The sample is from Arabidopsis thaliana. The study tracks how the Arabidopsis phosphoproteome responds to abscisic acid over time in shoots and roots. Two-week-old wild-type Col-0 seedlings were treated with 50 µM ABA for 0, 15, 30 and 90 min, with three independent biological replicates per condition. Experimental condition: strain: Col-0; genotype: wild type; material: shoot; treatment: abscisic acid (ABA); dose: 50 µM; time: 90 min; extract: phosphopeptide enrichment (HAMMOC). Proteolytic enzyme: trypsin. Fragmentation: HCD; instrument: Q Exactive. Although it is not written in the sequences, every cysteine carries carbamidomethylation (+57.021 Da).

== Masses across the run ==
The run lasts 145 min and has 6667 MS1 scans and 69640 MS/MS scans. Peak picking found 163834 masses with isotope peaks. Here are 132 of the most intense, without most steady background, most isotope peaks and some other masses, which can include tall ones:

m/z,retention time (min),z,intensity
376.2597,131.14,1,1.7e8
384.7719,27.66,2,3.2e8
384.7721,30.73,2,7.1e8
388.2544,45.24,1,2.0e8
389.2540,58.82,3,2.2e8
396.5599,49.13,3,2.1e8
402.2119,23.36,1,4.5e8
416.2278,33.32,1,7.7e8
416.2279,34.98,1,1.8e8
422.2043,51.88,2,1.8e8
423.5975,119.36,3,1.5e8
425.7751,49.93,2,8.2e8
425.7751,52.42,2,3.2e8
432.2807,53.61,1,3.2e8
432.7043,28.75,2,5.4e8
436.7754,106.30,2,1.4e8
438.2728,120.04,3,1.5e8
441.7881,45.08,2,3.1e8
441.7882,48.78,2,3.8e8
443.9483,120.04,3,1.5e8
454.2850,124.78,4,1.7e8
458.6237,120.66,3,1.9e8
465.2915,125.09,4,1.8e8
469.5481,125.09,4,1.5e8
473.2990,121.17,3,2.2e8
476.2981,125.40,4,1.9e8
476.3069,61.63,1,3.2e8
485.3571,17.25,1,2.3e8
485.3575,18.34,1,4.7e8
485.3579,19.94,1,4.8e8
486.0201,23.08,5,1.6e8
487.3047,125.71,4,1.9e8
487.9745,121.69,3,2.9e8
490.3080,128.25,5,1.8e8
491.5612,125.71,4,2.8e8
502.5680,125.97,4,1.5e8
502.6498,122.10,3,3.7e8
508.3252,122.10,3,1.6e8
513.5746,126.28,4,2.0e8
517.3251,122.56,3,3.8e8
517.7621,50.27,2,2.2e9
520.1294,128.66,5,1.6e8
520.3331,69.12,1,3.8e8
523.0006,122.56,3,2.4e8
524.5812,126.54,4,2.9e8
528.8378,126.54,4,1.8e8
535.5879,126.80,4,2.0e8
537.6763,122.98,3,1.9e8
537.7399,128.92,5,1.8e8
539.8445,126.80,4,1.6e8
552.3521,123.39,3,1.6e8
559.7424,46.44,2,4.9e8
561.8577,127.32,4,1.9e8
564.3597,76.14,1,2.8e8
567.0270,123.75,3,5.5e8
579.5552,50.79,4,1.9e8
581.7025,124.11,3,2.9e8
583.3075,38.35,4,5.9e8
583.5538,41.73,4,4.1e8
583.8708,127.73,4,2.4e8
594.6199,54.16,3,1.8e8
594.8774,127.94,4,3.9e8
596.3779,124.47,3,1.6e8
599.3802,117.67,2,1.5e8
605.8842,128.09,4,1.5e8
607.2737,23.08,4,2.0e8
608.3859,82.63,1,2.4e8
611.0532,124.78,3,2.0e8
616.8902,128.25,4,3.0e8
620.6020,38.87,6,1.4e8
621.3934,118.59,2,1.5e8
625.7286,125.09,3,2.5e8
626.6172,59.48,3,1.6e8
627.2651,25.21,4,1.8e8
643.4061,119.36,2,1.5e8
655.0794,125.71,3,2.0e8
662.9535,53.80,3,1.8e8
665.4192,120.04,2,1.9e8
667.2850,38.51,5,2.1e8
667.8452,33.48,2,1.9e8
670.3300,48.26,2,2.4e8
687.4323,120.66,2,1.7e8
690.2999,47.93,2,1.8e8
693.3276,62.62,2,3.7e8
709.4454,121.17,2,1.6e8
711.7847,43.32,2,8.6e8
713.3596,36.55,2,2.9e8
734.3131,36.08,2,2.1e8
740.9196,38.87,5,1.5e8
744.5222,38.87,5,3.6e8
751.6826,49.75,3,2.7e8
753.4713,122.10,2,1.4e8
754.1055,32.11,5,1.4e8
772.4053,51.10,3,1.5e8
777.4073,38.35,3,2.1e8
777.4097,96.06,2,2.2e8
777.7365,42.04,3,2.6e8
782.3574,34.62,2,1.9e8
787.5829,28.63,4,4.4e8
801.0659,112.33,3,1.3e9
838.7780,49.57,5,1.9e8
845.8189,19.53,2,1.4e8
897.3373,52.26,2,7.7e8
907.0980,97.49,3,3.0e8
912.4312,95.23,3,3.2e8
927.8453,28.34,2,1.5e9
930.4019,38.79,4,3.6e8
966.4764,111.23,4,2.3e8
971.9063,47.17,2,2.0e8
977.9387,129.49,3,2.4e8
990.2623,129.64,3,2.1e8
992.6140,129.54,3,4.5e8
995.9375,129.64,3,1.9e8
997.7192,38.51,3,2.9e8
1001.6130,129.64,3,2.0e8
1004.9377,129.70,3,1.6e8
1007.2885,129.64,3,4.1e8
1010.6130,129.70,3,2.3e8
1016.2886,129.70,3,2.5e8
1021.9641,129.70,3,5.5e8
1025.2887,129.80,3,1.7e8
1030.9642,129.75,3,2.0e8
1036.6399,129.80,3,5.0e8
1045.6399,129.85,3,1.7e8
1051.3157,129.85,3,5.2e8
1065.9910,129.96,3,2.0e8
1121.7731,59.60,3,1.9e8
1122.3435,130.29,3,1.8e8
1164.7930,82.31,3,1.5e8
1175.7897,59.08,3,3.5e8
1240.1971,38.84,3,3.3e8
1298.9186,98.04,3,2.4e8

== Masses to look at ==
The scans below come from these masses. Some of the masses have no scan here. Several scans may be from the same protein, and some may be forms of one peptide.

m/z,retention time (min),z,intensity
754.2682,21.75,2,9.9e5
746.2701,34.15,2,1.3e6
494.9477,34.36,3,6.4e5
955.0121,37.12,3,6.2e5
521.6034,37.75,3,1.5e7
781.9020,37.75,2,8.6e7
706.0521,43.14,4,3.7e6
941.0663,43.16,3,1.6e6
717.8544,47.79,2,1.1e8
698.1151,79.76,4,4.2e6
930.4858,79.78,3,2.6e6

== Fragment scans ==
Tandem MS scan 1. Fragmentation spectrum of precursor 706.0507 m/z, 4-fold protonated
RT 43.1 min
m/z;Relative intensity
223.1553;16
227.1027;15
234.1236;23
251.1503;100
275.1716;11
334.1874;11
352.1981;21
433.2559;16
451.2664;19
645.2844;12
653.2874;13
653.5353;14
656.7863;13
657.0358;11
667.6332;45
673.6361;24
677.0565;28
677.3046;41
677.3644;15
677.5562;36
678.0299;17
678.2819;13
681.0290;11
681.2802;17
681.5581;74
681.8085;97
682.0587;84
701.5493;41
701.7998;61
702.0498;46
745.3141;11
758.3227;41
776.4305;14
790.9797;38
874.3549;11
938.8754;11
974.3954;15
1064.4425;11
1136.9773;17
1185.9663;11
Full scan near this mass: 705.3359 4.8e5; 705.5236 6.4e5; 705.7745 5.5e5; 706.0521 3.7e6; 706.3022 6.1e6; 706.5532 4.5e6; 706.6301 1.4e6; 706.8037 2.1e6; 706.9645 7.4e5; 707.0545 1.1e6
Annotation:
275.1716: y2
1185.9663: y20²⁺
790.9797: y20³⁺
251.1503: b2
352.1981: b3
451.2664: b4
677.3644: b6
776.4305: b7
645.2844: y6-H3PO4
745.3141: y13-H3PO4²⁺
874.3549: y15-H3PO4²⁺
938.8754: y16-H3PO4²⁺
974.3954: y17-H3PO4²⁺
1136.9773: y20-H3PO4²⁺
334.1874: b3-H2O
433.2559: b4-H2O
223.1553: a2
681.5581: p-H3PO4⁴⁺
701.5493: p-H2O⁴⁺
701.7998: p-NH3⁴⁺
227.1027: PE internal
681.8085: p-H3PO4⁴⁺ M+1
682.0587: p-H3PO4⁴⁺ M+2
702.0498: p-NH3⁴⁺ M+1
Putative peptide: LHTVPEVAEEEGDKDEYHDAS(+79.97)DKQ (0.90)
From: hypothetical protein (AT9943_LOCUS960, A0A7G2DQ29)

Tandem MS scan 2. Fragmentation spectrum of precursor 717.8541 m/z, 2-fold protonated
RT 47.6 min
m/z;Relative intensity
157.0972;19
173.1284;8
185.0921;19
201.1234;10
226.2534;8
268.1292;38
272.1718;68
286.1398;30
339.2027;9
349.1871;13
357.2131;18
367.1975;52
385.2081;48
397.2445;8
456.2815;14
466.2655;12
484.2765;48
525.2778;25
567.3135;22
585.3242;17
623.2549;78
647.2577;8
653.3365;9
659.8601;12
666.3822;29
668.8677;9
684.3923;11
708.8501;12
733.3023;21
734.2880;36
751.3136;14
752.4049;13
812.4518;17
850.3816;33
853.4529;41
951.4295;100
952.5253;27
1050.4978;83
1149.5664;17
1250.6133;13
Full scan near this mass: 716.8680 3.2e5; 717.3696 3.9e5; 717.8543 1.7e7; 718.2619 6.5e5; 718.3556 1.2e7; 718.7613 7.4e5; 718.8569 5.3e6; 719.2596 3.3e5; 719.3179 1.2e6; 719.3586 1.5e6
Annotation:
272.1718: y2
623.2549: y5
751.3136: y6
850.3816: y7
951.4295: y8
1050.4978: y9
1149.5664: y10
1250.6133: y11
185.0921: b2
286.1398: b3
385.2081: b4
484.2765: b5
585.3242: b6
684.3923: b7
812.4518: b8
525.2778: y5-H3PO4
653.3365: y6-H3PO4
733.3023: y6-H2O
734.2880: y6-NH3
752.4049: y7-H3PO4
853.4529: y8-H3PO4
952.5253: y9-H3PO4
268.1292: b3-H2O
367.1975: b4-H2O
466.2655: b5-H2O
567.3135: b6-H2O
666.3822: b7-H2O
157.0972: a2
357.2131: a4
456.2815: a5
668.8677: p-H3PO4²⁺
708.8501: p-H2O²⁺
173.1284: TV-CO internal
201.1234: TV internal
397.2445: PTVV internal
Putative peptide: SPTVVTVQPSS(+79.97)PR (0.90) or SPTVVTVQPS(+79.97)SPR (0.05)
The peaks do not settle the modification site.
From: hypothetical protein (AT9943_LOCUS960, A0A7G2DQ29)

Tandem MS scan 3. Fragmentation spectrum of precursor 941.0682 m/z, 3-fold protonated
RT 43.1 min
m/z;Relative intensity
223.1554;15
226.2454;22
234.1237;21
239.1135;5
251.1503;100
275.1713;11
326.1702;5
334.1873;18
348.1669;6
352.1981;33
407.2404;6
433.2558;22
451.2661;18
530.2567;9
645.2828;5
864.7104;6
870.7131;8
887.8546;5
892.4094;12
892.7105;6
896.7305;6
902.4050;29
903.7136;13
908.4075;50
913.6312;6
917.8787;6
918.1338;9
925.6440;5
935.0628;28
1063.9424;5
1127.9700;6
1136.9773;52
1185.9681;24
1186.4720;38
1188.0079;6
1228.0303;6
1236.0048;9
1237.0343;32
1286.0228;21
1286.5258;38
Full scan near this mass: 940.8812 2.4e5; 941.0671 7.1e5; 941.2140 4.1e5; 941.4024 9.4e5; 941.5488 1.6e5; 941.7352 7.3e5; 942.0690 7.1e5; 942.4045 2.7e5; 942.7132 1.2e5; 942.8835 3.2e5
The same neutral mass as scan 1, at another charge and at about the same time. Recurring here: that scan's b2, b3, b4, y2 and y20²⁺.
Annotation:
275.1713: y2
1185.9681: y20²⁺
1286.0228: y22²⁺
251.1503: b2
352.1981: b3
451.2661: b4
530.2567: y5-H3PO4
645.2828: y6-H3PO4
1136.9773: y20-H3PO4²⁺
1237.0343: y22-H3PO4²⁺
334.1873: b3-H2O
433.2558: b4-H2O
223.1554: a2
908.4075: p-H3PO4³⁺
935.0628: p-H2O³⁺
239.1135: HT internal
326.1702: VPE internal
1186.4720: y20²⁺ M+1
1286.5258: y22²⁺ M+1
Putative peptide: LHTVPEVAEEEGDKDEYHDAS(+79.97)DKQ (0.90)
From: hypothetical protein (AT9943_LOCUS960, A0A7G2DQ29)

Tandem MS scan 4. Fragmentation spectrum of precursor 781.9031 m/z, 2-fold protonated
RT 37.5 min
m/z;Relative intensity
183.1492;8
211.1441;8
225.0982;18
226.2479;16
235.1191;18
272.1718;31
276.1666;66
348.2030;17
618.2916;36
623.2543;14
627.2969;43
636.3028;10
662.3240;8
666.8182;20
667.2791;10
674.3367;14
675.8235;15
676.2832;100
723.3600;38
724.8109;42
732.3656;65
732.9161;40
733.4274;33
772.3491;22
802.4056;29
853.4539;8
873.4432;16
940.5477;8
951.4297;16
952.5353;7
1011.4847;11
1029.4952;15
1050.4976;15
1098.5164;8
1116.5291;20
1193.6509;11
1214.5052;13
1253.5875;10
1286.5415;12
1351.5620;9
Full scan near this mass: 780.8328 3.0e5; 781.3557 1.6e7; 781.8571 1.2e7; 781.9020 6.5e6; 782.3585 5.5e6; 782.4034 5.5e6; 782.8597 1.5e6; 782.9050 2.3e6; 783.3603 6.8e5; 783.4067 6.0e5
Against scan 2, this peptide measures about 128.10 Da heavier. Recurring here: that scan's y2, y5, y8 and y9. Moved by the same mass: scan 2's b8 to 940.5477 (b9 here).
Annotation:
272.1718: y2
623.2543: y5
951.4297: y8
1050.4976: y9
674.3367: y12²⁺
940.5477: b9
853.4539: y8-H3PO4
1193.6509: b12-H3PO4
732.9161: p-H3PO4²⁺
Putative peptide: KSPTVVTVQPSS(+79.97)PR (0.80) or KSPTVVTVQPS(+79.97)SPR (0.10)
The peaks do not settle the modification site.
From: hypothetical protein (AT9943_LOCUS960, A0A7G2DQ29)

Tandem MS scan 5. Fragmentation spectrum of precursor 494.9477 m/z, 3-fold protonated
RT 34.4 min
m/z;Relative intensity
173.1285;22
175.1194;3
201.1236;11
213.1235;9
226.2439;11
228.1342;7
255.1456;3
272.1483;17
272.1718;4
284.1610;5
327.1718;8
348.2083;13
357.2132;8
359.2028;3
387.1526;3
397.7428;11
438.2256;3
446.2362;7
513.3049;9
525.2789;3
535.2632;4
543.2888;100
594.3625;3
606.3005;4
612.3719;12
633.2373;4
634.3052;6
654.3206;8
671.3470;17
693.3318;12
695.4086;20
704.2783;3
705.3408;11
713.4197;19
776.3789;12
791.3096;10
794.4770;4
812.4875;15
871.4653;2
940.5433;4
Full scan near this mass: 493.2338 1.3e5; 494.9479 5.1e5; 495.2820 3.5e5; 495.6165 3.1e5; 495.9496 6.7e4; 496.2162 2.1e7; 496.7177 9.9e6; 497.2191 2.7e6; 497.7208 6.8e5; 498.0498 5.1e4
Annotation:
175.1194: y1
272.1718: y2
359.2028: y3
446.2362: y4
543.2888: y5
272.1483: y5²⁺
671.3470: y6
871.4653: y8
513.3049: b5
612.3719: b6
713.4197: b7
357.2132: b7²⁺
812.4875: b8
940.5433: b9
255.1456: y2-NH3
525.2789: y5-H2O
654.3206: y6-NH3
327.1718: y6-H2O²⁺
594.3625: b6-H2O
695.4086: b7-H2O
348.2083: b7-H2O²⁺
794.4770: b8-H2O
397.7428: b8-H2O²⁺
173.1285: TV-CO internal
201.1236: TV internal
228.1342: VQ internal
Putative peptide: KSPTVVTVQPSSPR (0.99)
From: hypothetical protein (AT9943_LOCUS960, A0A7G2DQ29)

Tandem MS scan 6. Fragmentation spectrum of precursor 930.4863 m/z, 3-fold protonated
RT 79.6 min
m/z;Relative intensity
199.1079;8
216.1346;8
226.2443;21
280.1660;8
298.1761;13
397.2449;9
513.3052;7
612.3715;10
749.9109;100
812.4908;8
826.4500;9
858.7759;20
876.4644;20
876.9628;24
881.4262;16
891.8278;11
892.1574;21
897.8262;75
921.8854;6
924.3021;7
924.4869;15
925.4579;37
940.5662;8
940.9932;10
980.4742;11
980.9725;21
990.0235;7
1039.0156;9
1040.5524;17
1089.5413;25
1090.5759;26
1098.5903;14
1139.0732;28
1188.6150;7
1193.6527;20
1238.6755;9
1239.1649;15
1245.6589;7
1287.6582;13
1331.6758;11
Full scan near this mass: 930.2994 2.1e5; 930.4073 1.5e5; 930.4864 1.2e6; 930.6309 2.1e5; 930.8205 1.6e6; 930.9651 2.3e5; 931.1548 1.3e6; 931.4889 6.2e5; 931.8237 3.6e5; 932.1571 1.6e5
Relative to scan 5, the neutral mass is about 1306.62 Da heavier. Shared peaks include that scan's b5, b6 and b8. Moved by the same mass, divided by the ion's charge: scan 5's y5²⁺ to 925.4579 (y17²⁺ here).
Annotation:
1098.5903: y11
1245.6589: y12
749.9109: y14²⁺
925.4579: y17²⁺
1039.0156: y19²⁺
1089.5413: y20²⁺
1139.0732: y21²⁺
1188.6150: y22²⁺
1287.6582: y24²⁺
858.7759: y24³⁺
216.1346: b2
513.3052: b5
612.3715: b6
812.4908: b8
876.4644: y17-H3PO4²⁺
980.4742: y18-H2O²⁺
980.9725: y18-NH3²⁺
990.0235: y19-H3PO4²⁺
1040.5524: y20-H3PO4²⁺
1238.6755: y24-H3PO4²⁺
199.1079: b2-NH3
298.1761: b6-NH3²⁺
1193.6527: b12-H3PO4
897.8262: p-H3PO4³⁺
924.4869: p-H2O³⁺
397.2449: PTVV internal
876.9628: y17-H3PO4²⁺ M+1
Putative peptide: KSPTVVTVQPSS(+79.97)PRFPISTPTAGAQR (0.85)
From: hypothetical protein (AT9943_LOCUS960, A0A7G2DQ29)

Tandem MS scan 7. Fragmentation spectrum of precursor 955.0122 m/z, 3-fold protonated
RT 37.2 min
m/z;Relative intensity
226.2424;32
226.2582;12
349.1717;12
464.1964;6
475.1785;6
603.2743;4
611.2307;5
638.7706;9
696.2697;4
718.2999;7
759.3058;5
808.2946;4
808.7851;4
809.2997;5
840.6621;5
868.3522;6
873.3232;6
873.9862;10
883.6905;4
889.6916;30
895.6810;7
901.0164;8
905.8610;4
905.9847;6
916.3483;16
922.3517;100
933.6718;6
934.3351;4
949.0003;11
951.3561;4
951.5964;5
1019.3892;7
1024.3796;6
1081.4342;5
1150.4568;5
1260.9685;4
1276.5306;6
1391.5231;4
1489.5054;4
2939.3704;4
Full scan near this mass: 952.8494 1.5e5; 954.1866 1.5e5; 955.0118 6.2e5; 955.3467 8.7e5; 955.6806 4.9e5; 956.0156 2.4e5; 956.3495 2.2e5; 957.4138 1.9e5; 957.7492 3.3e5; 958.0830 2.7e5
Annotation:
349.1717: y3
464.1964: y4
611.2307: y5
1081.4342: y10
905.9847: y24³⁺
475.1785: b4
603.2743: b5
718.2999: b6
1019.3892: b9
1276.5306: b11
638.7706: b11²⁺
808.2946: b14²⁺
1150.4568: y11-H3PO4
1489.5054: y14-H3PO4
809.2997: y15-H3PO4²⁺
1024.3796: y19-H3PO4²⁺
1260.9685: y23-H3PO4²⁺
759.3058: b14-H3PO4²⁺
922.3517: p-H3PO4³⁺
933.6718: p-CH4SO³⁺
949.0003: p-H2O³⁺
Putative peptide: FPDDKDGEDEKS(+79.97)GDS(+79.97)GGENLM(+15.99)DSDK (0.99)
From: hypothetical protein (AT9943_LOCUS960, A0A7G2DQ29)

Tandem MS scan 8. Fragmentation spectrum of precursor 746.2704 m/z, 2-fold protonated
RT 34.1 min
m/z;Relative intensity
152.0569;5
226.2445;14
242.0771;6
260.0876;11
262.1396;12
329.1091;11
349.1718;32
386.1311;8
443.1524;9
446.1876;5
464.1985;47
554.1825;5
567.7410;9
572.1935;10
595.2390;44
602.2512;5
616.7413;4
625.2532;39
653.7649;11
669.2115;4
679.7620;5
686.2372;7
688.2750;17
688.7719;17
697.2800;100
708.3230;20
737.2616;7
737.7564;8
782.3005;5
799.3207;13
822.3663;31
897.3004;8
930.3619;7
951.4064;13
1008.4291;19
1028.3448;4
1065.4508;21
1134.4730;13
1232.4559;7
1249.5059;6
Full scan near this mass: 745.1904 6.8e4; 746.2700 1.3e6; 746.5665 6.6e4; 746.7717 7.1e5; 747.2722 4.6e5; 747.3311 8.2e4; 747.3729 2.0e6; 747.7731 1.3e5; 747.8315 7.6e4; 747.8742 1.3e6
Annotation:
262.1396: y2
349.1718: y3
464.1985: y4
595.2390: y5
708.3230: y6
822.3663: y7
951.4064: y8
1008.4291: y9
1065.4508: y10
1232.4559: y11
260.0876: b3
897.3004: b9
1028.3448: b10
446.1876: y4-H2O
1134.4730: y11-H3PO4
567.7410: y11-H3PO4²⁺
1249.5059: y12-H3PO4
625.2532: y12-H3PO4²⁺
653.7649: y13-H3PO4²⁺
242.0771: b3-H2O
329.1091: b4-H3PO4
386.1311: b5-H3PO4
443.1524: b6-H3PO4
572.1935: b7-H3PO4
686.2372: b8-H3PO4
799.3207: b9-H3PO4
930.3619: b10-H3PO4
697.2800: p-H3PO4²⁺
737.2616: p-H2O²⁺
737.7564: p-NH3²⁺
Putative peptide: SGDS(+79.97)GGENLMDSDK (0.99)
From: hypothetical protein (AT9943_LOCUS960, A0A7G2DQ29)

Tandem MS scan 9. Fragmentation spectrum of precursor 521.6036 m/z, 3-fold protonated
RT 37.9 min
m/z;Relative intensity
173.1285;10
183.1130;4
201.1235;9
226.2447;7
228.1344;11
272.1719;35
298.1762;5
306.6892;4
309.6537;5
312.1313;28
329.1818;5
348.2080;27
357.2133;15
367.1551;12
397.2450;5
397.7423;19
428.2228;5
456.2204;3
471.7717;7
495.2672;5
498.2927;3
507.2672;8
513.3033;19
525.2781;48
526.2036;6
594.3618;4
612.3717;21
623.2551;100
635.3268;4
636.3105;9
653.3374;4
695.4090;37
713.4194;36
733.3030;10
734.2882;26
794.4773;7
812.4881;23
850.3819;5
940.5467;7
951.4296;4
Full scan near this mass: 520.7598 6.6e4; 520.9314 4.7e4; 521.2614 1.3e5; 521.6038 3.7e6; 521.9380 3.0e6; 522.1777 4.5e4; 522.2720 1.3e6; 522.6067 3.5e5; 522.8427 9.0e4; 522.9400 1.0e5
Against scan 5, the neutral mass is about 79.97 Da heavier. Recurring here: that scan's b5, b6, b7, b7²⁺, b8, b9 and y2. Moved by the same mass, divided by the ion's charge: that scan's y4 to 526.2036, y5 to 623.2551, y5²⁺ to 312.1313, y8 to 951.4296.
Annotation:
272.1719: y2
526.2036: y4
623.2551: y5
312.1313: y5²⁺
850.3819: y7
951.4296: y8
513.3033: b5
612.3717: b6
306.6892: b6²⁺
713.4194: b7
357.2133: b7²⁺
812.4881: b8
940.5467: b9
428.2228: y4-H3PO4
525.2781: y5-H3PO4
653.3374: y6-H3PO4
733.3030: y6-H2O
734.2882: y6-NH3
367.1551: y6-H2O²⁺
594.3618: b6-H2O
298.1762: b6-NH3²⁺
695.4090: b7-H2O
348.2080: b7-H2O²⁺
794.4773: b8-H2O
397.7423: b8-H2O²⁺
173.1285: TV-CO internal
183.1130: TV-H2O internal
201.1235: TV internal
228.1344: VQ internal
329.1818: TVQ internal
397.2450: PTVV internal
498.2927: PTVVT internal
Putative peptide: KSPTVVTVQPSS(+79.97)PR (0.80) or KSPTVVTVQPS(+79.97)SPR (0.15)
The peaks do not settle the modification site.
From: hypothetical protein (AT9943_LOCUS960, A0A7G2DQ29)

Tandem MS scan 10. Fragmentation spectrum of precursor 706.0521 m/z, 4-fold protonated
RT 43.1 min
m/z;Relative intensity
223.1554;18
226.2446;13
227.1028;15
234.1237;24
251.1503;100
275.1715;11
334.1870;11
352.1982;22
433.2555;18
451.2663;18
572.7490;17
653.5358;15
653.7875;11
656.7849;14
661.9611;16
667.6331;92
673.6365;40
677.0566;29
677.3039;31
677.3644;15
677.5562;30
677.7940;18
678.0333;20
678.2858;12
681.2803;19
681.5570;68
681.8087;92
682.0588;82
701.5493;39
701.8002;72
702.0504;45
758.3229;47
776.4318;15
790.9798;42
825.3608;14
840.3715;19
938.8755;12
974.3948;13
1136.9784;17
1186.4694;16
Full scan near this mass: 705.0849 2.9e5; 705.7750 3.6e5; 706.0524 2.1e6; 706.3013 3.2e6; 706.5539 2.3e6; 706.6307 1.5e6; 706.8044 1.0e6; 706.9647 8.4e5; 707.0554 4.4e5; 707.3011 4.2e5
The same neutral mass as scan 3, at another charge and at about the same time. The peaks in common include scan 3's b2, b3, b4 and y2.
Annotation:
275.1715: y2
790.9798: y20³⁺
251.1503: b2
352.1982: b3
451.2663: b4
677.3644: b6
776.4318: b7
938.8755: y16-H3PO4²⁺
974.3948: y17-H3PO4²⁺
1136.9784: y20-H3PO4²⁺
334.1870: b3-H2O
433.2555: b4-H2O
223.1554: a2
681.5570: p-H3PO4⁴⁺
701.5493: p-H2O⁴⁺
701.8002: p-NH3⁴⁺
227.1028: PE internal
681.8087: p-H3PO4⁴⁺ M+1
682.0588: p-H3PO4⁴⁺ M+2
702.0504: p-NH3⁴⁺ M+1
Putative peptide: LHTVPEVAEEEGDKDEYHDAS(+79.97)DKQ (0.90)
From: hypothetical protein (AT9943_LOCUS960, A0A7G2DQ29)

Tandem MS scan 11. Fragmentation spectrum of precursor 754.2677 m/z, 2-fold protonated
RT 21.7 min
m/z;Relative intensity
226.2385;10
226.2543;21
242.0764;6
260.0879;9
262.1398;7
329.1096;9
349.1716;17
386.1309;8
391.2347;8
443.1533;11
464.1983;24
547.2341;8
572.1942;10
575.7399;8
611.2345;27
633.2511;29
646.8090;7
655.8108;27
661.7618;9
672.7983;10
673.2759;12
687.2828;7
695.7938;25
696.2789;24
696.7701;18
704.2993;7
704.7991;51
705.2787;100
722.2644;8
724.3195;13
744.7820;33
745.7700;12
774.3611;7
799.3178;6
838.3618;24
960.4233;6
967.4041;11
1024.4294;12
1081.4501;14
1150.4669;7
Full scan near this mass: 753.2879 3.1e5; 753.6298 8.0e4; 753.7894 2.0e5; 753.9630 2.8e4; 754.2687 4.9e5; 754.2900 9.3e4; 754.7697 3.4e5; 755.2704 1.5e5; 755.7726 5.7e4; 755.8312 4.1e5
Compared with scan 8, the neutral mass is about 15.99 Da heavier. The peaks in common include that scan's b3, y2, y3 and y4. Shifted by that mass: scan 8's y5 to 611.2345, y6 to 724.3195, y7 to 838.3618, y8 to 967.4041, y9 to 1024.4294.
Annotation:
262.1398: y2
349.1716: y3
464.1983: y4
611.2345: y5
724.3195: y6
838.3618: y7
967.4041: y8
1024.4294: y9
1081.4501: y10
260.0879: b3
547.2341: y5-CH4SO
774.3611: y7-CH4SO
960.4233: y9-CH4SO
1150.4669: y11-H3PO4
575.7399: y11-H3PO4²⁺
633.2511: y12-H3PO4²⁺
661.7618: y13-H3PO4²⁺
242.0764: b3-H2O
329.1096: b4-H3PO4
386.1309: b5-H3PO4
443.1533: b6-H3PO4
572.1942: b7-H3PO4
799.3178: b9-H3PO4
705.2787: p-H3PO4²⁺
722.2644: p-CH4SO²⁺
Putative peptide: SGDS(+79.97)GGENLM(+15.99)DSDK (0.99)
From: hypothetical protein (AT9943_LOCUS960, A0A7G2DQ29)

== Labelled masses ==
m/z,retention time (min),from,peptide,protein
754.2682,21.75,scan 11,SGDS(+79.97)GGENLM(+15.99)DSDK,hypothetical protein (A0A7G2DQ29)
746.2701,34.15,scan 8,SGDS(+79.97)GGENLMDSDK,hypothetical protein (A0A7G2DQ29)
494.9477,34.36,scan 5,KSPTVVTVQPSSPR,hypothetical protein (A0A7G2DQ29)
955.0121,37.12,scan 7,FPDDKDGEDEKS(+79.97)GDS(+79.97)GGENLM(+15.99)DSDK,hypothetical protein (A0A7G2DQ29)
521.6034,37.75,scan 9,KSPTVVTVQPSS(+79.97)PR (site uncertain),hypothetical protein (A0A7G2DQ29)
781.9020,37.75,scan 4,KSPTVVTVQPSS(+79.97)PR (site uncertain),hypothetical protein (A0A7G2DQ29)
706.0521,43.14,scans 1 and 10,LHTVPEVAEEEGDKDEYHDAS(+79.97)DKQ,hypothetical protein (A0A7G2DQ29)
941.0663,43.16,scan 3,LHTVPEVAEEEGDKDEYHDAS(+79.97)DKQ,hypothetical protein (A0A7G2DQ29)
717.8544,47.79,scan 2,SPTVVTVQPSS(+79.97)PR (site uncertain),hypothetical protein (A0A7G2DQ29)
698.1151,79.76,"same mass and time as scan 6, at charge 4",KSPTVVTVQPSS(+79.97)PRFPISTPTAGAQR,hypothetical protein (A0A7G2DQ29)
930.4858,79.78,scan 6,KSPTVVTVQPSS(+79.97)PRFPISTPTAGAQR,hypothetical protein (A0A7G2DQ29)

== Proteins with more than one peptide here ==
- Scans 1, 2, 3, 4, 5, 6, 7, 8, 9, 10 and 11: 6 peptides of hypothetical protein (AT9943_LOCUS960, A0A7G2DQ29). These scans cover residues 329-354 and 510-558 of its 558 residues.